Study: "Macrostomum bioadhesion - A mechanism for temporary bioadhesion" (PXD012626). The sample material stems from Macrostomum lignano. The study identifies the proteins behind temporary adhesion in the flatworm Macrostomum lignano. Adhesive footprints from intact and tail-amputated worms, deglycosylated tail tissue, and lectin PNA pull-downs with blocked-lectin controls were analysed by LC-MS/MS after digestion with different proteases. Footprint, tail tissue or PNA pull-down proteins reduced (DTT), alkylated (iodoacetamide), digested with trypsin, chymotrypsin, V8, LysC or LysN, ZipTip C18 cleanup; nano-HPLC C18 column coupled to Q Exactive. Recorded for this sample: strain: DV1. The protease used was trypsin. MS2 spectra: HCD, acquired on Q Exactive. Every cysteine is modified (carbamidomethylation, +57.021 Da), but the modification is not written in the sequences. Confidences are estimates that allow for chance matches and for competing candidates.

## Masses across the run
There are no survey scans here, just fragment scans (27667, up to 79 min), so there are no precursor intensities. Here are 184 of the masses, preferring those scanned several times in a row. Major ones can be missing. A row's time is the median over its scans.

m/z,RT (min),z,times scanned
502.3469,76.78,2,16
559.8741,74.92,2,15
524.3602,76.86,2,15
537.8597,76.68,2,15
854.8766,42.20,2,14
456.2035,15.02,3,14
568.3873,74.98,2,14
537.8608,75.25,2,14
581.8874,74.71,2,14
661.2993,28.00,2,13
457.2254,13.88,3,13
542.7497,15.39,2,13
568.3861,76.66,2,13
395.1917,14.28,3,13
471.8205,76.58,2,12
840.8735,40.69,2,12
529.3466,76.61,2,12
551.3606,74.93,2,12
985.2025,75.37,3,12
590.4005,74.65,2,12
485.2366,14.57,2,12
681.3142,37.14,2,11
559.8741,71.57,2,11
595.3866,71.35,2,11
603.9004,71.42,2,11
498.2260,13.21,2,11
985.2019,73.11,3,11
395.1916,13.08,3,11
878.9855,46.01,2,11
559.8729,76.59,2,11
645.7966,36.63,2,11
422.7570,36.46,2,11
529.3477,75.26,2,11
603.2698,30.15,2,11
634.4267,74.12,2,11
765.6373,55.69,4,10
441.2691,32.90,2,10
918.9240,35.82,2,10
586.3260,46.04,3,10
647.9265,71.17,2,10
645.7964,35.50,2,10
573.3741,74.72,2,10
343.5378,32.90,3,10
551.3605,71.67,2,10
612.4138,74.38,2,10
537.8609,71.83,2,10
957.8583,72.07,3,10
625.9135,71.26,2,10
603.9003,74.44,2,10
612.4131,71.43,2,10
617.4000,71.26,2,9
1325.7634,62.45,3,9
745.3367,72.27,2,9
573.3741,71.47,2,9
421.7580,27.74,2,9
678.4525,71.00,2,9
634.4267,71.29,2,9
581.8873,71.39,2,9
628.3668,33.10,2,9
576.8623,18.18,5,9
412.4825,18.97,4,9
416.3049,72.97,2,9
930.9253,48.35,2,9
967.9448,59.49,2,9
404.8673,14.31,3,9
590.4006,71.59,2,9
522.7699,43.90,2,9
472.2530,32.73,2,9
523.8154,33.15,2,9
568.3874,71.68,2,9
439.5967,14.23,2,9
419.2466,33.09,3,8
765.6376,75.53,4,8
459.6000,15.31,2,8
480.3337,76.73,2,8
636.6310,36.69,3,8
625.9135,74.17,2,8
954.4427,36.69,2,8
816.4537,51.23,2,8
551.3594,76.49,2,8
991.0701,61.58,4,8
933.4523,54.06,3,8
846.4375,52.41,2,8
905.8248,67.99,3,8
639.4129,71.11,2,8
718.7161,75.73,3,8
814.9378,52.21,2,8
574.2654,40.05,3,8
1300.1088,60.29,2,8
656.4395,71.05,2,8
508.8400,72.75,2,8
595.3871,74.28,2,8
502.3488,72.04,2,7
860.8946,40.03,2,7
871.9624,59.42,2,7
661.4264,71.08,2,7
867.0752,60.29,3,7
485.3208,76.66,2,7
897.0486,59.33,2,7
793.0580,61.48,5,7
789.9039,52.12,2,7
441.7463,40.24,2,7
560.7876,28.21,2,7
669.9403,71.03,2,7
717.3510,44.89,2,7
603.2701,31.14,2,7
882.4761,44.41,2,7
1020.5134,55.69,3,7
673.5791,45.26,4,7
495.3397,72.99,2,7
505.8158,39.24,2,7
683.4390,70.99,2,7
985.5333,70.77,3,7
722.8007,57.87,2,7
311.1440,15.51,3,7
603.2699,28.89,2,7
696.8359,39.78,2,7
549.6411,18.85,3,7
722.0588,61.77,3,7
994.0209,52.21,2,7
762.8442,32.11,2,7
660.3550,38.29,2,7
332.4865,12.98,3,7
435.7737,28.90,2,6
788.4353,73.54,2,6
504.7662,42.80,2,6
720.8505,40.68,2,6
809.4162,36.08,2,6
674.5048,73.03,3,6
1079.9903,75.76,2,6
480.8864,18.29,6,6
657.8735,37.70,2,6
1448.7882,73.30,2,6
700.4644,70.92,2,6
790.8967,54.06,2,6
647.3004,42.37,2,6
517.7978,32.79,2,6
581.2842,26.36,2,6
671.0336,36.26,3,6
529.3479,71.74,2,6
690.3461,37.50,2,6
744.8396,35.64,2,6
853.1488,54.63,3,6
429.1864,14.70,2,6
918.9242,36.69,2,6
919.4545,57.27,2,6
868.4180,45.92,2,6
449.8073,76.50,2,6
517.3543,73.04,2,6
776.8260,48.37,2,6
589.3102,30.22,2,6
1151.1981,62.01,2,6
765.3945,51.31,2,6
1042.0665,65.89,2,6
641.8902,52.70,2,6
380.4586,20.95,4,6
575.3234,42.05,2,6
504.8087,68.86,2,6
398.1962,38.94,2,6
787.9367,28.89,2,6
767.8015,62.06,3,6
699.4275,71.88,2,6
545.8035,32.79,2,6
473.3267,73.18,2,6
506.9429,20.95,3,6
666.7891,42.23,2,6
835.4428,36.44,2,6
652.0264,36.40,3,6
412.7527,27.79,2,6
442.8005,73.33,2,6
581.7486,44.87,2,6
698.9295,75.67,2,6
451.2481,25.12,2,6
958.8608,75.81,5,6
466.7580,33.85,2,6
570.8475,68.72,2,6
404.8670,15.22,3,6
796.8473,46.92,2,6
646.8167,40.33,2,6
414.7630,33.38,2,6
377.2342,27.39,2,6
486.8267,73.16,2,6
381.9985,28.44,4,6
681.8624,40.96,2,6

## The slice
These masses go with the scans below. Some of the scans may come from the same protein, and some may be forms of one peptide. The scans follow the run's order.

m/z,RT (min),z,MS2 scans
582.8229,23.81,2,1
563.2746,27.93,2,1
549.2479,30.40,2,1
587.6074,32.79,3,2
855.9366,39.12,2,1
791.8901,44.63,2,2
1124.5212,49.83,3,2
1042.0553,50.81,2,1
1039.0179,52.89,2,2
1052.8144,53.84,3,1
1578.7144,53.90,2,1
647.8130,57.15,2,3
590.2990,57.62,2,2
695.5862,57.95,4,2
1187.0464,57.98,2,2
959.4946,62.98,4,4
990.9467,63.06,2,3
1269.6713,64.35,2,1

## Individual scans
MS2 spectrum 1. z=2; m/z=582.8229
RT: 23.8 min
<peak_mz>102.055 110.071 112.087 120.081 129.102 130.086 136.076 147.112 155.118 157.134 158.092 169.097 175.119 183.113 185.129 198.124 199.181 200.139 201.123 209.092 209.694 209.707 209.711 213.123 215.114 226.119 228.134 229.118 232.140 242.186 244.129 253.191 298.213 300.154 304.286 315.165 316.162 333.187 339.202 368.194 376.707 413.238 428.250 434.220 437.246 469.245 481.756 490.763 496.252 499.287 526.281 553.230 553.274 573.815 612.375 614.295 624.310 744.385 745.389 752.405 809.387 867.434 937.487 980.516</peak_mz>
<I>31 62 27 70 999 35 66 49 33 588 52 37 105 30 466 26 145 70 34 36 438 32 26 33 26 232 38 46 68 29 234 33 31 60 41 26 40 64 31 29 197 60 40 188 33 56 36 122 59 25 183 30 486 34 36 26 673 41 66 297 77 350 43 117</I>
Peptide: LAIDKAGYTGR (firm)
Source protein: Enolase (A0A1I8GJC7)
Interpreted peaks: 112.087 -> immonium R-NH3, 136.076 -> immonium Y, 157.134 -> a(2), 158.092 -> y(1)-NH3, 175.119 -> y(1), 185.129 -> b(2), 200.139 -> internal-KA, 201.123 -> internal-ID-CO, 215.114 -> y(2)-NH3, 229.118 -> internal-ID, 232.140 -> y(2), 244.129 -> internal-DK, 298.213 -> b(3), 300.154 -> internal-AID, 315.165 -> internal-DKA, 316.162 -> y(3)-NH3, 333.187 -> y(3), 368.194 -> y(7)-NH3++, 376.707 -> y(7)++, 413.238 -> b(4), 428.250 -> internal-AIDK, 434.220 -> y(8)++, 481.756 -> y(9)-H2O++, 490.763 -> y(9)++, 496.252 -> y(4), 526.281 -> y(10)++, 553.274 -> y(5), 573.815 -> precursor-H2O++, 612.375 -> b(6), 624.310 -> y(6), 752.405 -> y(7), 867.434 -> y(8), 980.516 -> y(9)

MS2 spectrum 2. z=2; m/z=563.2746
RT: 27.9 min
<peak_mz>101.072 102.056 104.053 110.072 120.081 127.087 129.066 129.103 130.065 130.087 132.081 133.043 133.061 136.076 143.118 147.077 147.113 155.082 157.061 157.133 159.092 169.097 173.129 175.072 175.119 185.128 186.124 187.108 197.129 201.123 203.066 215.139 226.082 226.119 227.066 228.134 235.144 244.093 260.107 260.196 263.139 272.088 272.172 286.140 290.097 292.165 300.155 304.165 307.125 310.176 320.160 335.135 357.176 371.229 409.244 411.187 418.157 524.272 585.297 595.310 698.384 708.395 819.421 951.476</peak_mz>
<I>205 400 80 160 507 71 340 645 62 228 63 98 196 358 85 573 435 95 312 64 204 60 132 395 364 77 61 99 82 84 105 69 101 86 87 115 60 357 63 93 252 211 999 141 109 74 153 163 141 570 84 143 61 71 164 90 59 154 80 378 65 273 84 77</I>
Peptide: SSDQLADVYK (firm)
Source protein: Enolase (A0A1I8GJC7)
Interpreted peaks: 101.072 -> immonium Q, 129.103 -> y(1)-H2O, 130.087 -> y(1)-NH3, 136.076 -> immonium Y, 147.077 -> a(2), 147.113 -> y(1), 157.061 -> b(2)-H2O, 175.072 -> b(2), 272.088 -> b(3)-H2O, 286.140 -> internal-ADV, 290.097 -> b(3), 292.165 -> y(2)-H2O, 300.155 -> internal-LAD, 310.176 -> y(2), 357.176 -> internal-DQL, 409.244 -> y(3), 418.157 -> b(4), 524.272 -> y(4), 595.310 -> y(5), 708.395 -> y(6), 819.421 -> y(7)-NH3, 951.476 -> y(8)

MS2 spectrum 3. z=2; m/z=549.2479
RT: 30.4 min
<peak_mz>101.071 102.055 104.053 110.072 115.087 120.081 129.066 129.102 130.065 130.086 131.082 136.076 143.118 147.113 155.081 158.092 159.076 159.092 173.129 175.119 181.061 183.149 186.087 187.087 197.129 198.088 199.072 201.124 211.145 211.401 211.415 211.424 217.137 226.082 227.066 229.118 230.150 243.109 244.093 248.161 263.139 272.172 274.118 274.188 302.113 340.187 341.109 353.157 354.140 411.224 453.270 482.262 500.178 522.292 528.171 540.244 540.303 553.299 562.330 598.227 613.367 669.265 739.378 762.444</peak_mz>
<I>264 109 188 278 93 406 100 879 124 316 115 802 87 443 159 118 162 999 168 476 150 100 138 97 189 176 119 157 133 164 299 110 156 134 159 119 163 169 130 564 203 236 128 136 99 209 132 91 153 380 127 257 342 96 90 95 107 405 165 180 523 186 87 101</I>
Peptide: QDDWAAYTK (firm)
Source protein: Enolase (A0A1I8GJC7)
Interpreted peaks: 101.071 -> a(1), 129.102 -> y(1)-H2O, 130.086 -> y(1)-NH3, 136.076 -> immonium Y, 147.113 -> y(1), 159.092 -> immonium W, 226.082 -> b(2)-H2O, 227.066 -> b(2)-NH3, 230.150 -> y(2)-H2O, 244.093 -> b(2), 248.161 -> y(2), 274.118 -> internal-DW-CO, 302.113 -> internal-DW, 341.109 -> b(3)-H2O, 411.224 -> y(3), 482.262 -> y(4), 528.171 -> b(4)-NH3, 540.244 -> precursor-H2O++, 553.299 -> y(5), 598.227 -> b(5)-H2O, 669.265 -> b(6)-H2O, 739.378 -> y(6)

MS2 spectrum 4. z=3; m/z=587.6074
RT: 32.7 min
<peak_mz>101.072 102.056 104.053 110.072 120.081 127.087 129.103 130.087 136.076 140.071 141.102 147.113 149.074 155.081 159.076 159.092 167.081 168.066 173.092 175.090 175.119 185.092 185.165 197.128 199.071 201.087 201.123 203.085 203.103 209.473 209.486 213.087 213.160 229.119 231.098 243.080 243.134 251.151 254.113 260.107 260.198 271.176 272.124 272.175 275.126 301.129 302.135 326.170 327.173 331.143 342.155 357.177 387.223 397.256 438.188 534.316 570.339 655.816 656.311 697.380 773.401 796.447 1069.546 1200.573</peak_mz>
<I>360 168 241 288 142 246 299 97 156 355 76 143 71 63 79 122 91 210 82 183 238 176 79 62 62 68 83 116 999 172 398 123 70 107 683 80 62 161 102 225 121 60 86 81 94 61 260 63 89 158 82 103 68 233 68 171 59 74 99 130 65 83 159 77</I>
Peptide: TEAMQMGSEVYHHLK (firm)
Source protein: Enolase (A0A1I8GJC7)
Interpreted peaks: 101.072 -> immonium Q, 102.056 -> immonium E, 104.053 -> immonium M, 110.072 -> immonium H, 129.103 -> y(1)-H2O, 130.087 -> y(1)-NH3, 136.076 -> immonium Y, 147.113 -> y(1), 173.092 -> internal-EA-CO, 175.090 -> internal-AM-CO, 201.087 -> internal-EA, 201.123 -> internal-EV-CO, 203.085 -> internal-AM, 203.103 -> a(2), 213.087 -> b(2)-H2O, 229.119 -> internal-EV, 231.098 -> b(2), 251.151 -> internal-HL, 260.107 -> internal-MQ, 260.198 -> y(2), 275.126 -> internal-HH, 301.129 -> internal-YH, 302.135 -> b(3), 331.143 -> internal-AMQ, 397.256 -> y(3), 438.188 -> internal-YHH, 534.316 -> y(4), 655.816 -> y(11)-H2O++, 656.311 -> y(11)-NH3++, 697.380 -> y(5), 796.447 -> y(6), 1069.546 -> y(9), 1200.573 -> y(10)

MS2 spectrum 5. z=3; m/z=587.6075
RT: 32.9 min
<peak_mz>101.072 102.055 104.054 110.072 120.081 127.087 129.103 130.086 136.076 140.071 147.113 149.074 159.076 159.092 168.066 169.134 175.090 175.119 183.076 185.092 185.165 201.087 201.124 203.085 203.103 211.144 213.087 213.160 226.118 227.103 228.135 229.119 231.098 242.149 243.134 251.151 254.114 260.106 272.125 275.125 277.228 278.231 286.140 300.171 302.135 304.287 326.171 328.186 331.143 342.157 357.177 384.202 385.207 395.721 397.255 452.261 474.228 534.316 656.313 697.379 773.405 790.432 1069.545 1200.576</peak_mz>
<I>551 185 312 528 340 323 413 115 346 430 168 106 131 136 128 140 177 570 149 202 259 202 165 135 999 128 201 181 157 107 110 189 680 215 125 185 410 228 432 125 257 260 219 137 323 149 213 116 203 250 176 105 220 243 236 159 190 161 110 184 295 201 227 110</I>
The same precursor as scan 4 and at about the same time. Shared peaks include scan 4's b(2), b(3), y(1), y(3), y(4), y(5), y(9) and y(10).
Peptide: TEAMQMGSEVYHHLK (firm)
Source protein: Enolase (A0A1I8GJC7)
Interpreted peaks: 101.072 -> immonium Q, 102.055 -> immonium E, 104.054 -> immonium M, 110.072 -> immonium H, 129.103 -> y(1)-H2O, 130.086 -> y(1)-NH3, 136.076 -> immonium Y, 147.113 -> y(1), 203.103 -> a(2), 213.087 -> b(2)-H2O, 231.098 -> b(2), 302.135 -> b(3), 331.143 -> internal-AMQ, 397.255 -> y(3), 534.316 -> y(4), 656.313 -> y(11)-NH3++, 697.379 -> y(5), 1069.545 -> y(9), 1200.576 -> y(10)

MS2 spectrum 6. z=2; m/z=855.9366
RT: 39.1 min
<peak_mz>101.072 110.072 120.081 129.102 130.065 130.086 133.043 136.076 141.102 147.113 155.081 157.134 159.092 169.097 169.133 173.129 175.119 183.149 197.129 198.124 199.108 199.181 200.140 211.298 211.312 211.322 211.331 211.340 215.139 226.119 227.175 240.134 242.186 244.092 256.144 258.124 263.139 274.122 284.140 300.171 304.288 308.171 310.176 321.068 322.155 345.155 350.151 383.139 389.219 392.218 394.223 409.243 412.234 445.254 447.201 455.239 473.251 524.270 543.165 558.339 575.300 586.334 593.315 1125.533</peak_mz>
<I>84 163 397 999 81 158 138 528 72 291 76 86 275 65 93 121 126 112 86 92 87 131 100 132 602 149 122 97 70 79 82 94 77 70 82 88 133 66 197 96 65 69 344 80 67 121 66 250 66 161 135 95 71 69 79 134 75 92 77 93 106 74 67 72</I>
Compared with scan 2, this peptide measures about 585.32 Da heavier. Shared peaks include scan 2's y(1), y(2), y(3) and y(4).
Peptide: KSAWLSSDQLADVYK (good)
Source protein: Enolase (A0A1I8GJC7)
Interpreted peaks: 101.072 -> immonium Q, 129.102 -> y(1)-H2O, 130.086 -> y(1)-NH3, 136.076 -> immonium Y, 147.113 -> y(1), 159.092 -> immonium W, 198.124 -> b(2)-H2O, 199.108 -> b(2)-NH3, 310.176 -> y(2), 345.155 -> internal-SAW, 392.218 -> y(3)-NH3, 409.243 -> y(3), 445.254 -> a(4), 455.239 -> b(4)-H2O, 473.251 -> b(4), 524.270 -> y(4), 558.339 -> a(5), 586.334 -> b(5), 1125.533 -> y(10)

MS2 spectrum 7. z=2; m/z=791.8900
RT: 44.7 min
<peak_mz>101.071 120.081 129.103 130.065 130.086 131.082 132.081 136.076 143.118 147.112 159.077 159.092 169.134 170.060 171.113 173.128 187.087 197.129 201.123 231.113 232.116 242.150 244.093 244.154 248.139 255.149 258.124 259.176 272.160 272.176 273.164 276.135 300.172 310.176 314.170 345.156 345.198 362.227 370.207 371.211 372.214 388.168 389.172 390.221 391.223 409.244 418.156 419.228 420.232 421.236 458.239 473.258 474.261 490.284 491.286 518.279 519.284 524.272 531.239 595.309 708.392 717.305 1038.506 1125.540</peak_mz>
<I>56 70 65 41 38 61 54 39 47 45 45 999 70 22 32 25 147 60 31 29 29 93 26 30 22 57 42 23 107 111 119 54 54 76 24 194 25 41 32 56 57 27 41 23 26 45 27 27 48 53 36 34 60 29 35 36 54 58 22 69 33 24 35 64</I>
Compared with scan 6, the neutral mass is about 128.09 Da lighter. Shared peaks include that scan's y(1), y(2), y(3), y(4) and y(10). Moved by the same mass: that scan's b(4) to 345.156 (b(3) here), b(5) to 458.239 (b(4) here).
Peptide: SAWLSSDQLADVYK (firm)
Source protein: Enolase (A0A1I8GJC7)
Interpreted peaks: 101.071 -> immonium Q, 129.103 -> y(1)-H2O, 130.086 -> y(1)-NH3, 131.082 -> a(2), 136.076 -> immonium Y, 147.112 -> y(1), 159.077 -> b(2), 159.092 -> immonium W, 173.128 -> internal-LS-CO, 201.123 -> internal-LS, 242.150 -> internal-QL, 244.093 -> internal-DQ, 258.124 -> internal-AW, 272.176 -> internal-WL-CO, 300.172 -> internal-WL, 310.176 -> y(2), 345.156 -> b(3), 371.211 -> internal-AWL, 409.244 -> y(3), 418.156 -> internal-SSDQ, 458.239 -> b(4), 524.272 -> y(4), 595.309 -> y(5), 708.392 -> y(6), 1038.506 -> y(9), 1125.540 -> y(10)

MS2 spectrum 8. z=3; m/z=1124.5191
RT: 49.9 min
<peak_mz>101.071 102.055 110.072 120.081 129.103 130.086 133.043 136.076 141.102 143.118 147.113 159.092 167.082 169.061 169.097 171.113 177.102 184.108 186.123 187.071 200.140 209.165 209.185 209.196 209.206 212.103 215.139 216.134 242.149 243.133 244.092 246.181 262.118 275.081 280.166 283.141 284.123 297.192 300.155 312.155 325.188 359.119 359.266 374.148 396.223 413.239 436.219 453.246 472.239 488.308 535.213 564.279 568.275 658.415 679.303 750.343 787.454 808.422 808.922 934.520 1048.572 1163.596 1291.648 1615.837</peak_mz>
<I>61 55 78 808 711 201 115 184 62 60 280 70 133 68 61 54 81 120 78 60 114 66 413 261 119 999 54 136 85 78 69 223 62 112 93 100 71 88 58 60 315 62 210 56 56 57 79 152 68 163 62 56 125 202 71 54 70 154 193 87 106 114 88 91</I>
Peptide: SKYGQDACNVGDEGGFAPNIQDNFEGLELVK (firm)
Source protein: Enolase (A0A1I8GJC7)
Interpreted peaks: 101.071 -> immonium Q, 102.055 -> immonium E, 120.081 -> immonium F, 129.103 -> y(1)-H2O, 130.086 -> y(1)-NH3, 133.043 -> immonium C(cam), 136.076 -> immonium Y, 147.113 -> y(1), 216.134 -> b(2), 244.092 -> internal-EGG, 246.181 -> y(2), 262.118 -> internal-GGF, 283.141 -> internal-APN, 300.155 -> internal-EGL, 325.188 -> internal-PNI, 359.119 -> internal-GDEG, 359.266 -> y(3), 374.148 -> internal-CNV, 396.223 -> internal-APNI, 413.239 -> internal-GLEL, 436.219 -> b(4), 453.246 -> internal-PNIQ, 488.308 -> y(4), 564.279 -> b(5), 568.275 -> internal-PNIQD, 658.415 -> y(6), 679.303 -> b(6), 750.343 -> b(7), 787.454 -> y(7), 808.422 -> y(14)++, 808.922 -> y(14)++ 13C, 934.520 -> y(8), 1048.572 -> y(9), 1163.596 -> y(10), 1291.648 -> y(11), 1615.837 -> y(14)

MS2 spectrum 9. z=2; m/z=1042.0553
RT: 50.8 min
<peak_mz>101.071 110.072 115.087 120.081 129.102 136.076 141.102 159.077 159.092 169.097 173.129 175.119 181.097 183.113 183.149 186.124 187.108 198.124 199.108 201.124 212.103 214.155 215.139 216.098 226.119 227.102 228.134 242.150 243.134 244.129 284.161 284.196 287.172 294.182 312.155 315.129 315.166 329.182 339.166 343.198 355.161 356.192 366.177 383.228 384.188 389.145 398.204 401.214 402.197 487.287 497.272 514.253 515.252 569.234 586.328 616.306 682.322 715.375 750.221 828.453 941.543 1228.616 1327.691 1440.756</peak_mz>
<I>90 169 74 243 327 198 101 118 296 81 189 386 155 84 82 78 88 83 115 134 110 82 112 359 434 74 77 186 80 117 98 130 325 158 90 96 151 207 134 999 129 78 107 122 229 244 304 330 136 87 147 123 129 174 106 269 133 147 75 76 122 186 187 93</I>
Peptide: TGGVSIQIVGDDLLVTNPER (firm)
Source protein: Enolase (A0A1I8GJC7)
Interpreted peaks: 101.071 -> immonium Q, 159.077 -> b(2), 175.119 -> y(1), 216.098 -> b(3), 226.119 -> internal-GVS-H2O, 244.129 -> internal-GVS, 287.172 -> a(4), 315.166 -> b(4), 329.182 -> internal-SIQ, 384.188 -> b(5)-H2O, 401.214 -> y(3), 402.197 -> b(5), 497.272 -> b(6)-H2O, 515.252 -> y(4), 616.306 -> y(5), 715.375 -> y(6), 828.453 -> y(7), 941.543 -> y(8), 1228.616 -> y(11), 1327.691 -> y(12), 1440.756 -> y(13)

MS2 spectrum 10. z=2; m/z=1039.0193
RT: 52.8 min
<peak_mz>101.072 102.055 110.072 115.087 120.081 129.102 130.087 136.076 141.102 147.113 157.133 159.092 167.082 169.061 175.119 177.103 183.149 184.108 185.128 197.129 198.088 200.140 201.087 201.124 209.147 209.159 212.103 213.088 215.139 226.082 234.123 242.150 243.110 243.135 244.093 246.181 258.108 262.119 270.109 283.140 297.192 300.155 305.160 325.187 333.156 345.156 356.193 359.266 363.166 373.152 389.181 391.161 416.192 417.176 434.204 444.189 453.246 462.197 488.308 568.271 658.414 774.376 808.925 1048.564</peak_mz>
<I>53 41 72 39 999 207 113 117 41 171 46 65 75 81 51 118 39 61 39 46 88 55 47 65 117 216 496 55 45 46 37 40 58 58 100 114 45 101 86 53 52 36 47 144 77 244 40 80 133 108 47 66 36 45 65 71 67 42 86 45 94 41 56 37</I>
Compared with scan 8, this peptide measures about 1294.51 Da lighter. Recurring here: scan 8's y(1), y(2), y(3), y(4), y(6) and y(9).
Peptide: EGGFAPNIQDNFEGLELVK (firm)
Source protein: Enolase (A0A1I8GJC7)
Interpreted peaks: 101.072 -> immonium Q, 102.055 -> a(1), 120.081 -> immonium F, 129.102 -> y(1)-H2O, 130.087 -> y(1)-NH3, 147.113 -> y(1), 169.061 -> b(2)-H2O, 226.082 -> b(3)-H2O, 244.093 -> b(3), 246.181 -> y(2), 262.119 -> internal-GGF, 283.140 -> internal-APN, 300.155 -> internal-EGL, 325.187 -> internal-PNI, 333.156 -> internal-GGFA, 356.193 -> internal-NIQ, 359.266 -> y(3), 363.166 -> a(4), 373.152 -> b(4)-H2O, 391.161 -> b(4), 434.204 -> a(5), 444.189 -> b(5)-H2O, 453.246 -> internal-PNIQ, 462.197 -> b(5), 488.308 -> y(4), 568.271 -> internal-PNIQD, 658.414 -> y(6), 1048.564 -> y(9)

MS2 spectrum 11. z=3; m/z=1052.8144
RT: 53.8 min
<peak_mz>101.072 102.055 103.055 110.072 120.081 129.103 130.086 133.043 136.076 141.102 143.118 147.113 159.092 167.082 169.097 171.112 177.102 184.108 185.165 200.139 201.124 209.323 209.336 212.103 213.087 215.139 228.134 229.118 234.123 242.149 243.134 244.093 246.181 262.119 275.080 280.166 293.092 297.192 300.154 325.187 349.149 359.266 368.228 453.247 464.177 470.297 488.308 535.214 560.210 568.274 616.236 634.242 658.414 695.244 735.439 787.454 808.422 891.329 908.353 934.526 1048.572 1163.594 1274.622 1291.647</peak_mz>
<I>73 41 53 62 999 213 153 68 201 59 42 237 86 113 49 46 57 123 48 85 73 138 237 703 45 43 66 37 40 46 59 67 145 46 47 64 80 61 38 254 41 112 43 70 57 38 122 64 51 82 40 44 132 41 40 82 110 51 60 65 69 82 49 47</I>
Against scan 8, the neutral mass is about 215.11 Da lighter. Shared peaks include that scan's y(4), y(6), y(7), y(8), y(9), y(10), y(11) and y(14)++. Shifted by that mass: that scan's b(6) to 464.177 (b(4) here).
Peptide: YGQDACNVGDEGGFAPNIQDNFEGLELVK (firm)
Source protein: Enolase (A0A1I8GJC7)
Interpreted peaks: 101.072 -> immonium Q, 102.055 -> immonium E, 120.081 -> immonium F, 129.103 -> y(1)-H2O, 130.086 -> y(1)-NH3, 133.043 -> immonium C(cam), 136.076 -> immonium Y, 141.102 -> internal-AP-CO, 143.118 -> internal-GL-CO, 147.113 -> y(1), 169.097 -> internal-AP, 171.112 -> internal-GL, 184.108 -> internal-PN-CO, 200.139 -> internal-NI-CO, 212.103 -> internal-PN, 215.139 -> internal-LE-CO, 228.134 -> internal-NI, 234.123 -> internal-NF-CO, 242.149 -> internal-IQ, 243.134 -> internal-LE, 244.093 -> internal-QD, 246.181 -> y(2), 262.119 -> internal-NF, 275.080 -> internal-CN, 300.154 -> internal-EGL, 325.187 -> internal-PNI, 349.149 -> b(3), 359.266 -> y(3), 453.247 -> internal-PNIQ, 464.177 -> b(4), 470.297 -> y(4)-H2O, 488.308 -> y(4), 535.214 -> b(5), 568.274 -> internal-PNIQD, 658.414 -> y(6), 695.244 -> b(6), 787.454 -> y(7), 808.422 -> y(14)++, 891.329 -> b(8)-NH3, 908.353 -> b(8), 934.526 -> y(8), 1048.572 -> y(9), 1163.594 -> y(10), 1274.622 -> y(11)-NH3, 1291.647 -> y(11)

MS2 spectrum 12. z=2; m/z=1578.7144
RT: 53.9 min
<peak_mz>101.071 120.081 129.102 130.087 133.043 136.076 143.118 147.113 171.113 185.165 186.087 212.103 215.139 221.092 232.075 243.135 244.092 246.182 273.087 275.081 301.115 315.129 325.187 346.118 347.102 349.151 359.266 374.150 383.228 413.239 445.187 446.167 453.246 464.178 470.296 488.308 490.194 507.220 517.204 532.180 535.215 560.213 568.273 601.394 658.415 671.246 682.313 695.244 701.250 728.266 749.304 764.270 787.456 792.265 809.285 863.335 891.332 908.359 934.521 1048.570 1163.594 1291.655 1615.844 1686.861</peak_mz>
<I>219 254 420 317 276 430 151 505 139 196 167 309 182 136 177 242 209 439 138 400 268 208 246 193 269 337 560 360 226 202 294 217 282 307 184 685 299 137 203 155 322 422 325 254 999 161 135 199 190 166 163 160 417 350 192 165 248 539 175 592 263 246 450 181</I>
Same neutral mass as scan 11, in a different charge state and at about the same time. Recurring here: that scan's y(3), y(4), y(6), y(7), y(8), y(9), y(10) and y(11).
Peptide: YGQDACNVGDEGGFAPNIQDNFEGLELVK (firm)
Source protein: Enolase (A0A1I8GJC7)
Interpreted peaks: 101.071 -> immonium Q, 120.081 -> immonium F, 129.102 -> y(1)-H2O, 130.087 -> y(1)-NH3, 133.043 -> immonium C(cam), 136.076 -> immonium Y, 143.118 -> internal-GL-CO, 147.113 -> y(1), 171.113 -> internal-GL, 186.087 -> internal-GQ, 212.103 -> internal-PN, 215.139 -> internal-LE-CO, 221.092 -> b(2), 232.075 -> internal-AC, 243.135 -> internal-LE, 244.092 -> internal-QD, 246.182 -> y(2), 275.081 -> internal-CN, 301.115 -> internal-GQD, 315.129 -> internal-QDA, 325.187 -> internal-PNI, 346.118 -> internal-ACN, 347.102 -> internal-DAC, 349.151 -> b(3), 359.266 -> y(3), 374.150 -> internal-CNV, 413.239 -> internal-GLEL, 445.187 -> internal-ACNV, 446.167 -> b(4)-H2O, 453.246 -> internal-PNIQ, 464.178 -> b(4), 470.296 -> y(4)-H2O, 488.308 -> y(4), 507.220 -> a(5), 517.204 -> b(5)-H2O, 535.215 -> b(5), 568.273 -> internal-PNIQD, 601.394 -> y(5), 658.415 -> y(6), 682.313 -> internal-PNIQDN, 695.244 -> b(6), 787.456 -> y(7), 792.265 -> b(7)-NH3, 809.285 -> b(7), 891.332 -> b(8)-NH3, 908.359 -> b(8), 934.521 -> y(8), 1048.570 -> y(9), 1163.594 -> y(10), 1291.655 -> y(11), 1615.844 -> y(14), 1686.861 -> y(15)

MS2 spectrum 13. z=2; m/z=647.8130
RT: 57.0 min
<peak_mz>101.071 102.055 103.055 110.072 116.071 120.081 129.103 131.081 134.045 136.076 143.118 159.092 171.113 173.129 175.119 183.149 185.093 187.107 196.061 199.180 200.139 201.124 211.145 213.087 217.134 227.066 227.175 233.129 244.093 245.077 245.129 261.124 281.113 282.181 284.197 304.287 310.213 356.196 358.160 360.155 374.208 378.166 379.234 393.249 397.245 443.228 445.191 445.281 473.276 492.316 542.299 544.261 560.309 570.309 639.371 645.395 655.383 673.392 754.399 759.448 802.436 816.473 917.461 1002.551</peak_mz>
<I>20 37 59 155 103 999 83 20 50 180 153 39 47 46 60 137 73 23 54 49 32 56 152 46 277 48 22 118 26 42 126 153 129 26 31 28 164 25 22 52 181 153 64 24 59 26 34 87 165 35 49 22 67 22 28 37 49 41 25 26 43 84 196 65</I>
Peptide: YPIVSIEDPFD (firm)
Source protein: Enolase (A0A1I8GJC7)
Interpreted peaks: 102.055 -> immonium E, 120.081 -> immonium F, 134.045 -> y(1), 136.076 -> immonium Y, 173.129 -> internal-SI-CO, 183.149 -> internal-PI-CO, 185.093 -> internal-DP-CO, 187.107 -> internal-VS, 201.124 -> internal-SI, 211.145 -> internal-PI, 213.087 -> internal-DP, 217.134 -> internal-PF-CO, 227.066 -> internal-ED-H2O, 233.129 -> a(2), 245.077 -> internal-ED, 245.129 -> internal-PF, 261.124 -> b(2), 281.113 -> y(2), 310.213 -> internal-PIV, 356.196 -> b(3)-H2O, 358.160 -> internal-IED, 360.155 -> y(3)-H2O, 374.208 -> b(3), 378.166 -> y(3), 397.245 -> internal-PIVS, 445.191 -> internal-SIED, 445.281 -> a(4), 473.276 -> b(4), 542.299 -> b(5)-H2O, 560.309 -> b(5), 639.371 -> internal-PIVSIE, 645.395 -> a(6), 655.383 -> b(6)-H2O, 673.392 -> b(6), 802.436 -> b(7), 917.461 -> b(8)

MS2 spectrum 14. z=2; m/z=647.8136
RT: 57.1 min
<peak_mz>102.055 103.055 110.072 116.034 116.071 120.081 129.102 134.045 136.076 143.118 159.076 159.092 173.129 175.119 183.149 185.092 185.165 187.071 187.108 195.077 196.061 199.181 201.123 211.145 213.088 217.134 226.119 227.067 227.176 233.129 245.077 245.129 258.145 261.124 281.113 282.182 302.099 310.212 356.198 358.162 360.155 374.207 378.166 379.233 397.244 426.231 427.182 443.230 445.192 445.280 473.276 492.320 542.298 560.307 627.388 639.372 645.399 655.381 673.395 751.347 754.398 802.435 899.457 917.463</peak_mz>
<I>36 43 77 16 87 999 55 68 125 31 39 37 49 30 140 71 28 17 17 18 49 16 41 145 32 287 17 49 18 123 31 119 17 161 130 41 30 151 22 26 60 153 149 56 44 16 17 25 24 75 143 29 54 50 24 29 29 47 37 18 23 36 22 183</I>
Same precursor as scan 13 and at about the same time. Recurring here: that scan's b(4), b(5), b(6), b(7), b(8), y(1), y(2) and y(3).
Peptide: YPIVSIEDPFD (firm)
Source protein: Enolase (A0A1I8GJC7)
Interpreted peaks: 102.055 -> immonium E, 116.034 -> y(1)-H2O, 120.081 -> immonium F, 134.045 -> y(1), 136.076 -> immonium Y, 173.129 -> internal-SI-CO, 183.149 -> internal-PI-CO, 185.092 -> internal-DP-CO, 187.108 -> internal-VS, 201.123 -> internal-SI, 211.145 -> internal-PI, 213.088 -> internal-DP, 217.134 -> internal-PF-CO, 227.067 -> internal-ED-H2O, 233.129 -> a(2), 245.077 -> internal-ED, 245.129 -> internal-PF, 261.124 -> b(2), 281.113 -> y(2), 310.212 -> internal-PIV, 356.198 -> b(3)-H2O, 358.162 -> internal-IED, 360.155 -> y(3)-H2O, 374.207 -> b(3), 378.166 -> y(3), 397.244 -> internal-PIVS, 445.192 -> internal-SIED, 445.280 -> a(4), 473.276 -> b(4), 542.298 -> b(5)-H2O, 560.307 -> b(5), 639.372 -> internal-PIVSIE, 645.399 -> a(6), 655.381 -> b(6)-H2O, 673.395 -> b(6), 802.435 -> b(7), 899.457 -> b(8)-H2O, 917.463 -> b(8)

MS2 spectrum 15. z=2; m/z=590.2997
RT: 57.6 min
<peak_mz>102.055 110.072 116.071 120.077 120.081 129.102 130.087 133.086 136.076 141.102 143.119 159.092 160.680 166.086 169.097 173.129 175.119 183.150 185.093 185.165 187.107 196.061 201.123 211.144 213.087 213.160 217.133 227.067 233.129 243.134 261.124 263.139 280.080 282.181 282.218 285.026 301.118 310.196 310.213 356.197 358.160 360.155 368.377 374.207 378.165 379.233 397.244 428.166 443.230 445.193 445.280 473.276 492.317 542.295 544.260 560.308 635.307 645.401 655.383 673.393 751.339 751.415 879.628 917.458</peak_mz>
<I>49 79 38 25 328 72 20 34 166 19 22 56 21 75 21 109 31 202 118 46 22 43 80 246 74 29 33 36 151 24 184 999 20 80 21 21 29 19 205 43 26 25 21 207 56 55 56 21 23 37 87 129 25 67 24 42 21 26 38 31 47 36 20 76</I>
Relative to scan 13, this peptide measures about 115.03 Da lighter. Shared peaks include scan 13's b(2), b(3), b(4), b(5), b(6) and b(8). Shifted by that mass: that scan's y(2) to 166.086 (y(1) here), y(3) to 263.139 (y(2) here).
Peptide: YPIVSIEDPF (firm)
Source protein: Enolase (A0A1I8GJC7)
Interpreted peaks: 102.055 -> immonium E, 120.081 -> immonium F, 136.076 -> immonium Y, 166.086 -> y(1), 169.097 -> internal-VS-H2O, 173.129 -> internal-SI-CO, 183.150 -> internal-PI-CO, 185.093 -> internal-DP-CO, 185.165 -> internal-IV-CO, 187.107 -> internal-VS, 201.123 -> internal-SI, 211.144 -> internal-PI, 213.087 -> internal-DP, 213.160 -> internal-IV, 233.129 -> a(2), 243.134 -> internal-IE, 261.124 -> b(2), 263.139 -> y(2), 310.213 -> internal-PIV, 356.197 -> b(3)-H2O, 358.160 -> internal-IED, 360.155 -> y(3)-H2O, 374.207 -> b(3), 378.165 -> y(3), 397.244 -> internal-PIVS, 445.193 -> internal-SIED, 445.280 -> a(4), 473.276 -> b(4), 542.295 -> b(5)-H2O, 560.308 -> b(5), 645.401 -> a(6), 655.383 -> b(6)-H2O, 673.393 -> b(6), 917.458 -> b(8)

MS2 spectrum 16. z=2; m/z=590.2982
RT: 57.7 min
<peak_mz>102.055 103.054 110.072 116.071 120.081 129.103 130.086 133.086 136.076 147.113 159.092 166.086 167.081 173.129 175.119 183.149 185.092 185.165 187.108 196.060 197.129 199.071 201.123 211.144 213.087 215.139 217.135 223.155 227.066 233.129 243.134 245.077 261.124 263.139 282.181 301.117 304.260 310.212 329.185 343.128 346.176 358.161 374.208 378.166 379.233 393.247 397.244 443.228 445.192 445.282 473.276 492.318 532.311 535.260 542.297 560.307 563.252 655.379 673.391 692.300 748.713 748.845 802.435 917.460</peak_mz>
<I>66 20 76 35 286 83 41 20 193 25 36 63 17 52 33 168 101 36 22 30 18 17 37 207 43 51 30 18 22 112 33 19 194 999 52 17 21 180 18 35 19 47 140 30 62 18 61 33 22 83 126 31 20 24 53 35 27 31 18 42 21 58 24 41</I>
Same precursor as scan 15 and at about the same time. The peaks in common include scan 15's b(3), b(4), b(5), b(6), b(8), y(1), y(2) and y(3).
Peptide: YPIVSIEDPF (firm)
Source protein: Enolase (A0A1I8GJC7)
Interpreted peaks: 102.055 -> immonium E, 120.081 -> immonium F, 136.076 -> immonium Y, 166.086 -> y(1), 173.129 -> internal-SI-CO, 183.149 -> internal-PI-CO, 185.092 -> internal-DP-CO, 187.108 -> internal-VS, 201.123 -> internal-SI, 211.144 -> internal-PI, 213.087 -> internal-DP, 215.139 -> internal-IE-CO, 227.066 -> internal-ED-H2O, 233.129 -> a(2), 243.134 -> internal-IE, 245.077 -> internal-ED, 261.124 -> b(2), 263.139 -> y(2), 310.212 -> internal-PIV, 358.161 -> internal-IED, 374.208 -> b(3), 378.166 -> y(3), 397.244 -> internal-PIVS, 445.192 -> internal-SIED, 445.282 -> a(4), 473.276 -> b(4), 532.311 -> a(5), 542.297 -> b(5)-H2O, 560.307 -> b(5), 655.379 -> b(6)-H2O, 673.391 -> b(6), 802.435 -> b(7), 917.460 -> b(8)

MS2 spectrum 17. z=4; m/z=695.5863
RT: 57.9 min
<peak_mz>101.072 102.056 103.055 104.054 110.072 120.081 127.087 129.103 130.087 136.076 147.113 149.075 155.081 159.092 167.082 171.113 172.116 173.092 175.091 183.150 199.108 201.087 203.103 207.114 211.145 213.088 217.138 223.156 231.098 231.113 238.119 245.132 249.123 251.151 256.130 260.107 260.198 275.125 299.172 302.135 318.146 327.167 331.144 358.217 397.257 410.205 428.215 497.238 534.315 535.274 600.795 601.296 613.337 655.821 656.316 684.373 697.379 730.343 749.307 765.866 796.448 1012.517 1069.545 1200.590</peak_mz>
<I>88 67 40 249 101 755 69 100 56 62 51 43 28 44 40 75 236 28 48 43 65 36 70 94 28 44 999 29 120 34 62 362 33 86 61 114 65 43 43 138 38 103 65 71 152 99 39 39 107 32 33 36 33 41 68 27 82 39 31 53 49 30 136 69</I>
Relative to scan 5, the neutral mass is about 1018.52 Da heavier. Shared peaks include that scan's y(1), y(3), y(4), y(5), y(9) and y(10).
Peptide: MILPTGATSFTEAMQMGSEVYHHLK (firm)
Source protein: Enolase (A0A1I8GJC7)
Interpreted peaks: 101.072 -> immonium Q, 102.056 -> immonium E, 104.054 -> immonium M, 110.072 -> immonium H, 120.081 -> immonium F, 129.103 -> y(1)-H2O, 130.087 -> y(1)-NH3, 136.076 -> immonium Y, 147.113 -> y(1), 155.081 -> internal-AT-H2O, 171.113 -> internal-PT-CO, 173.092 -> internal-AT, 183.150 -> internal-LP-CO, 199.108 -> internal-PT, 201.087 -> internal-EA, 203.103 -> internal-TE-CO, 211.145 -> internal-LP, 213.088 -> internal-TE-H2O, 217.138 -> a(2), 223.156 -> internal-HL-CO, 231.098 -> internal-TE, 231.113 -> internal-FT-H2O, 238.119 -> internal-PTG-H2O, 245.132 -> b(2), 249.123 -> internal-FT, 251.151 -> internal-HL, 256.130 -> internal-PTG, 260.107 -> internal-MQ, 260.198 -> y(2), 275.125 -> internal-HH, 302.135 -> internal-TEA, 327.167 -> internal-PTGA, 331.144 -> internal-AMQ, 358.217 -> b(3), 397.257 -> y(3), 428.215 -> internal-PTGAT, 534.315 -> y(4), 535.274 -> y(9)++, 600.795 -> y(10)++, 601.296 -> y(10)++ 13C, 613.337 -> b(6), 655.821 -> y(11)-H2O++, 656.316 -> y(11)-NH3++, 684.373 -> b(7), 697.379 -> y(5), 730.343 -> y(12)++, 765.866 -> y(13)++, 796.448 -> y(6), 1012.517 -> y(8), 1069.545 -> y(9), 1200.590 -> y(10)

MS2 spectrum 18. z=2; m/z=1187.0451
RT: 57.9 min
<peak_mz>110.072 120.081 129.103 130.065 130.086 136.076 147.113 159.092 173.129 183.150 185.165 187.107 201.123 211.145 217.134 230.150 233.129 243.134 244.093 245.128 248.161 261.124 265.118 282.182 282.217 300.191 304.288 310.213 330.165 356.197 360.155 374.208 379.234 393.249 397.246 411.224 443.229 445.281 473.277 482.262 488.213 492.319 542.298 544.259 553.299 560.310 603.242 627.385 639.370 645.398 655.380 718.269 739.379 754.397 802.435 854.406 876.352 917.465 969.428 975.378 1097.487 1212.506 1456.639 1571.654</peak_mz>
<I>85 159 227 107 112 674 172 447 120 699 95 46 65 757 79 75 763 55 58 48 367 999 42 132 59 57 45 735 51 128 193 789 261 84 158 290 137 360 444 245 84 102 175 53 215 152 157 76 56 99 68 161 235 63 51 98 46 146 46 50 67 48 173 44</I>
Against scan 14, this peptide measures about 1078.46 Da heavier. Shared peaks include that scan's b(2), b(3), b(4), b(5), b(7) and b(8). Shifted by that mass: scan 14's y(3) to 1456.639 (y(12) here).
Peptide: YPIVSIEDPFDQDDWAAYTK (firm)
Source protein: Enolase (A0A1I8GJC7)
Interpreted peaks: 120.081 -> immonium F, 129.103 -> y(1)-H2O, 130.086 -> y(1)-NH3, 136.076 -> immonium Y, 147.113 -> y(1), 159.092 -> immonium W, 173.129 -> internal-SI-CO, 183.150 -> internal-PI-CO, 187.107 -> internal-VS, 201.123 -> internal-SI, 211.145 -> internal-PI, 217.134 -> internal-PF-CO, 230.150 -> y(2)-H2O, 233.129 -> a(2), 243.134 -> internal-IE, 244.093 -> internal-DQ, 245.128 -> internal-PF, 248.161 -> y(2), 261.124 -> b(2), 265.118 -> internal-YT, 282.182 -> internal-IVS-H2O, 300.191 -> internal-IVS, 310.213 -> internal-PIV, 330.165 -> internal-SIE, 356.197 -> b(3)-H2O, 360.155 -> internal-DPF, 374.208 -> b(3), 397.246 -> internal-PIVS, 411.224 -> y(3), 445.281 -> a(4), 473.277 -> b(4), 482.262 -> y(4), 488.213 -> internal-PFDQ, 542.298 -> b(5)-H2O, 553.299 -> y(5), 560.310 -> b(5), 603.242 -> internal-PFDQD, 639.370 -> internal-PIVSIE, 655.380 -> b(6)-H2O, 718.269 -> internal-PFDQDD, 739.379 -> y(6), 802.435 -> b(7), 854.406 -> y(7), 917.465 -> b(8), 969.428 -> y(8), 1097.487 -> y(9), 1456.639 -> y(12), 1571.654 -> y(13)

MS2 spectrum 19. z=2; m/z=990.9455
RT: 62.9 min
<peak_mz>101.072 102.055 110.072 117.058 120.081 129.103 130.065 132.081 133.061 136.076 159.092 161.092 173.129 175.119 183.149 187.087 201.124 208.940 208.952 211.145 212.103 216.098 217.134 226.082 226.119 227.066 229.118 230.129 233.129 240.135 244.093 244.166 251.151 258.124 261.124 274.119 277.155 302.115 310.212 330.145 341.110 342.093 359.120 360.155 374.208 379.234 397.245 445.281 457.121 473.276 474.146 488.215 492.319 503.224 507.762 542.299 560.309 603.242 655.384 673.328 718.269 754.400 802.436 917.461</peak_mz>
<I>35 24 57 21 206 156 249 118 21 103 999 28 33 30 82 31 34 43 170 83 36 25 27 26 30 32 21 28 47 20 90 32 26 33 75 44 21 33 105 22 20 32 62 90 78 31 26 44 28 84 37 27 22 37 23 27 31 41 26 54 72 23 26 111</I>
Relative to scan 18, the neutral mass is about 392.20 Da lighter. Recurring here: that scan's b(2), b(3), b(4), b(5), b(7) and b(8).
Peptide: YPIVSIEDPFDQDDWAA (good)
Source protein: Enolase (A0A1I8GJC7)
Interpreted peaks: 101.072 -> immonium Q, 102.055 -> immonium E, 120.081 -> immonium F, 136.076 -> immonium Y, 159.092 -> immonium W, 161.092 -> y(2), 173.129 -> internal-SI-CO, 183.149 -> internal-PI-CO, 201.124 -> internal-SI, 211.145 -> internal-PI, 216.098 -> internal-DQ-CO, 230.129 -> internal-WA-CO, 233.129 -> a(2), 244.093 -> internal-DQ, 258.124 -> internal-WA, 261.124 -> b(2), 274.119 -> internal-DW-CO, 302.115 -> internal-DW, 310.212 -> internal-PIV, 359.120 -> internal-DQD, 360.155 -> internal-DPF, 374.208 -> b(3), 397.245 -> internal-PIVS, 445.281 -> a(4), 473.276 -> b(4), 474.146 -> internal-DQDD, 488.215 -> internal-PFDQ, 542.299 -> b(5)-H2O, 560.309 -> b(5), 603.242 -> internal-PFDQD, 655.384 -> b(6)-H2O, 718.269 -> internal-PFDQDD, 802.436 -> b(7), 917.461 -> b(8)

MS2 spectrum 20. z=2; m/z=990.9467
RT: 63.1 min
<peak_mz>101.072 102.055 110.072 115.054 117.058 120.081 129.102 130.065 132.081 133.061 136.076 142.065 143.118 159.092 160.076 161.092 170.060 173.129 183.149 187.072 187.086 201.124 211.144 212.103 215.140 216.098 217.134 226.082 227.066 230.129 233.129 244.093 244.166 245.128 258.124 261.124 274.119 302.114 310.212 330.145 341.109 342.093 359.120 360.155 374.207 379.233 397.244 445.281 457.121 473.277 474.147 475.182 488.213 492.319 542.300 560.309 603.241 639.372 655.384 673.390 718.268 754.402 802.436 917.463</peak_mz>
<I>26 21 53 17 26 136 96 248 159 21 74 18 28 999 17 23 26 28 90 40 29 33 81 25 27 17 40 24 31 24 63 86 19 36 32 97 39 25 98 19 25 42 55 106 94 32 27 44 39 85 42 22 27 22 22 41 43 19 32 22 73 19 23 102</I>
Same precursor as scan 19 and at about the same time. Shared peaks include scan 19's b(2), b(3), b(4), b(5), b(7), b(8) and y(2).
Peptide: YPIVSIEDPFDQDDWAA (firm)
Source protein: Enolase (A0A1I8GJC7)
Interpreted peaks: 101.072 -> immonium Q, 102.055 -> immonium E, 120.081 -> immonium F, 136.076 -> immonium Y, 159.092 -> immonium W, 161.092 -> y(2), 173.129 -> internal-SI-CO, 183.149 -> internal-PI-CO, 201.124 -> internal-SI, 211.144 -> internal-PI, 216.098 -> internal-DQ-CO, 217.134 -> internal-PF-CO, 230.129 -> internal-WA-CO, 233.129 -> a(2), 244.093 -> internal-DQ, 245.128 -> internal-PF, 258.124 -> internal-WA, 261.124 -> b(2), 274.119 -> internal-DW-CO, 302.114 -> internal-DW, 310.212 -> internal-PIV, 359.120 -> internal-DQD, 360.155 -> internal-DPF, 374.207 -> b(3), 397.244 -> internal-PIVS, 445.281 -> a(4), 473.277 -> b(4), 474.147 -> internal-DQDD, 475.182 -> internal-DPFD, 488.213 -> internal-PFDQ, 542.300 -> b(5)-H2O, 560.309 -> b(5), 603.241 -> internal-PFDQD, 639.372 -> internal-PIVSIE, 655.384 -> b(6)-H2O, 673.390 -> b(6), 718.268 -> internal-PFDQDD, 802.436 -> b(7), 917.463 -> b(8)

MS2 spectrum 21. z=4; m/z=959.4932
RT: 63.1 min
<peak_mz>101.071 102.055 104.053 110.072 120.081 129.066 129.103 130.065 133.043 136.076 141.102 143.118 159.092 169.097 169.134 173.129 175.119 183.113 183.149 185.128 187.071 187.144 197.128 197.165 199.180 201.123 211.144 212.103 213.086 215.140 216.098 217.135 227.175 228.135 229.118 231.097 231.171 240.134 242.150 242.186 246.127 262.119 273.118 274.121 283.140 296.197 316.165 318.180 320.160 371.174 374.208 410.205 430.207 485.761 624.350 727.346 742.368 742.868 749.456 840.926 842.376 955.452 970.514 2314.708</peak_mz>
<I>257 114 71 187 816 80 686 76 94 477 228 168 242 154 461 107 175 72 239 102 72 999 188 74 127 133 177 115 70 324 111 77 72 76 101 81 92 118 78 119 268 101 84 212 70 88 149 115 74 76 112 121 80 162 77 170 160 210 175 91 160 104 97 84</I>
Peptide: TIPLYLHFAQLAGNTEICLPVPAFNVLN[+0.9840]GGSHAGNK (tentative)
Source protein: Enolase (A0A1I8GJC7), if the peptide is right
Interpreted peaks: 101.071 -> immonium Q, 102.055 -> immonium E, 110.072 -> immonium H, 120.081 -> immonium F, 129.103 -> y(1)-H2O, 133.043 -> immonium C(cam), 136.076 -> immonium Y, 187.144 -> a(2), 197.128 -> b(2)-H2O, 215.140 -> b(2), 242.150 -> internal-LAG, 273.118 -> internal-GNT, 316.165 -> internal-PAF, 318.180 -> y(3), 371.174 -> internal-CLP, 374.208 -> internal-PLY, 430.207 -> internal-PAFN, 624.350 -> internal-PLYLH, 727.346 -> y(8), 742.368 -> y(15)++, 742.868 -> y(15)++ 13C, 842.376 -> y(9), 955.452 -> y(10)

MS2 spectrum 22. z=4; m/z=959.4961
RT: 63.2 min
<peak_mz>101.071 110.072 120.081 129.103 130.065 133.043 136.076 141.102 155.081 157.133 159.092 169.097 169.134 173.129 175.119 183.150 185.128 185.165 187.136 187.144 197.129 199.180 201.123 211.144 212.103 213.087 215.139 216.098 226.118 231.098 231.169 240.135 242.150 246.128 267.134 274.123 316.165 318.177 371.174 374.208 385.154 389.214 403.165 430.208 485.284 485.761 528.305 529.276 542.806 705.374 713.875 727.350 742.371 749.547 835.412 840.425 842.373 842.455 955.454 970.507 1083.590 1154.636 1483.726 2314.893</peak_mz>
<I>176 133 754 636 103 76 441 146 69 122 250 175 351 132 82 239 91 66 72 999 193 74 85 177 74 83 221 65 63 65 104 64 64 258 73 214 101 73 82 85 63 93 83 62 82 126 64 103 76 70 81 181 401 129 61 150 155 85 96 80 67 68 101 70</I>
Peptide: TIPLYLHFAQLAGNTEICLPVPAFNVLN[+0.9840]GGSHAGNK (tentative)
Source protein: Enolase (A0A1I8GJC7), if the peptide is right
Interpreted peaks: 101.071 -> immonium Q, 110.072 -> immonium H, 120.081 -> immonium F, 129.103 -> y(1)-H2O, 133.043 -> immonium C(cam), 136.076 -> immonium Y, 141.102 -> internal-PA-CO, 157.133 -> internal-LA-CO, 169.097 -> internal-PA, 183.150 -> internal-IP-CO, 185.128 -> internal-LA, 187.144 -> a(2), 197.129 -> b(2)-H2O, 211.144 -> internal-IP, 213.087 -> internal-TE-H2O, 215.139 -> b(2), 216.098 -> internal-NT, 231.098 -> internal-TE, 242.150 -> internal-QL, 246.128 -> internal-IC-CO, 274.123 -> internal-IC, 316.165 -> internal-PAF, 318.177 -> y(3), 371.174 -> internal-CLP, 374.208 -> internal-PLY, 385.154 -> internal-EIC-H2O, 389.214 -> y(4), 403.165 -> internal-EIC, 430.208 -> internal-PAFN, 529.276 -> internal-PAFNV, 727.350 -> y(8), 742.371 -> y(15)++, 840.425 -> y(17)++, 842.373 -> y(9), 955.454 -> y(10), 1483.726 -> y(15)

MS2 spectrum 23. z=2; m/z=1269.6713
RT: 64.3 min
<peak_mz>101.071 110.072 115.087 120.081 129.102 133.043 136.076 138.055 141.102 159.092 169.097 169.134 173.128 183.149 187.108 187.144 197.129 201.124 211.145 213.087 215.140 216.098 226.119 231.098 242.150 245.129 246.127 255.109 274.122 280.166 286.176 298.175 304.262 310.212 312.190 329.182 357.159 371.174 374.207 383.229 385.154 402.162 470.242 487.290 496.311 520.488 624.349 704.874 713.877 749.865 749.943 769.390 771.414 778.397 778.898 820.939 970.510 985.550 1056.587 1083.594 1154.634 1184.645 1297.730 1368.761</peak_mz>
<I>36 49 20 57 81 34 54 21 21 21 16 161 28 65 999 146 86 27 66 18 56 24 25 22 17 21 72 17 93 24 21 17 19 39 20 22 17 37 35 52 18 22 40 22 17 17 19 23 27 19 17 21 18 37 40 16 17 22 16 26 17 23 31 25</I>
Peptide: TIPLYLHFAQLAGNTEICLPVPA (firm)
Source protein: Enolase (A0A1I8GJC7)
Interpreted peaks: 101.071 -> immonium Q, 110.072 -> immonium H, 120.081 -> immonium F, 133.043 -> immonium C(cam), 136.076 -> immonium Y, 169.097 -> y(2)-H2O, 183.149 -> internal-IP-CO, 187.108 -> y(2), 187.144 -> a(2), 197.129 -> b(2)-H2O, 211.145 -> internal-IP, 213.087 -> internal-TE-H2O, 215.140 -> b(2), 216.098 -> internal-NT, 231.098 -> internal-TE, 242.150 -> internal-QL, 246.127 -> internal-IC-CO, 274.122 -> internal-IC, 286.176 -> y(3), 310.212 -> internal-LPV, 312.190 -> b(3), 371.174 -> internal-CLP, 374.207 -> internal-PLY, 383.229 -> y(4), 402.162 -> internal-GNTE, 470.242 -> internal-CLPV, 487.290 -> internal-IPLY, 496.311 -> y(5), 624.349 -> internal-PLYLH, 771.414 -> internal-PLYLHF, 820.939 -> b(15)++, 985.550 -> b(8), 1056.587 -> b(9), 1184.645 -> b(10), 1297.730 -> b(11), 1368.761 -> b(12)

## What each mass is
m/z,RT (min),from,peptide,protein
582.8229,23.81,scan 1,LAIDKAGYTGR,Enolase (A0A1I8GJC7)
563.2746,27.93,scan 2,SSDQLADVYK,Enolase (A0A1I8GJC7)
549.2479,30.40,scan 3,QDDWAAYTK,Enolase (A0A1I8GJC7)
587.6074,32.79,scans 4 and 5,TEAMQMGSEVYHHLK,Enolase (A0A1I8GJC7)
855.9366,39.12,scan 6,KSAWLSSDQLADVYK,Enolase (A0A1I8GJC7)
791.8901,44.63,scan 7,SAWLSSDQLADVYK,Enolase (A0A1I8GJC7)
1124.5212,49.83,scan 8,SKYGQDACNVGDEGGFAPNIQDNFEGLELVK,Enolase (A0A1I8GJC7)
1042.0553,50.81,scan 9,TGGVSIQIVGDDLLVTNPER,Enolase (A0A1I8GJC7)
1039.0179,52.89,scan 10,EGGFAPNIQDNFEGLELVK,Enolase (A0A1I8GJC7)
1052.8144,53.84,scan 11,YGQDACNVGDEGGFAPNIQDNFEGLELVK,Enolase (A0A1I8GJC7)
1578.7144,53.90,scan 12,YGQDACNVGDEGGFAPNIQDNFEGLELVK,Enolase (A0A1I8GJC7)
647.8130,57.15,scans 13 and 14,YPIVSIEDPFD,Enolase (A0A1I8GJC7)
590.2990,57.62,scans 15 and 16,YPIVSIEDPF,Enolase (A0A1I8GJC7)
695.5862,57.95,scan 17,MILPTGATSFTEAMQMGSEVYHHLK,Enolase (A0A1I8GJC7)
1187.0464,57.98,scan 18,YPIVSIEDPFDQDDWAAYTK,Enolase (A0A1I8GJC7)
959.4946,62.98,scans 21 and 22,TIPLYLHFAQLAGNTEICLPVPAFNVLN[+0.9840]GGSHAGNK (uncertain),"Enolase (A0A1I8GJC7), if the peptide is right"
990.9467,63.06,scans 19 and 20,YPIVSIEDPFDQDDWAA,Enolase (A0A1I8GJC7)
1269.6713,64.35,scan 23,TIPLYLHFAQLAGNTEICLPVPA,Enolase (A0A1I8GJC7)

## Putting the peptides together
- Scans 1, 2, 3, 4, 5, 6, 7, 8, 9, 10, 11, 12, 13, 14, 15, 16, 17, 18, 19, 20 and 23: 16 peptides of Enolase (A0A1I8GJC7). These scans cover residues 126-148, 168-192, 197-238, 267-281, 287-306 and 308-327 of its 433 residues. Scans 21 and 22 may belong here too.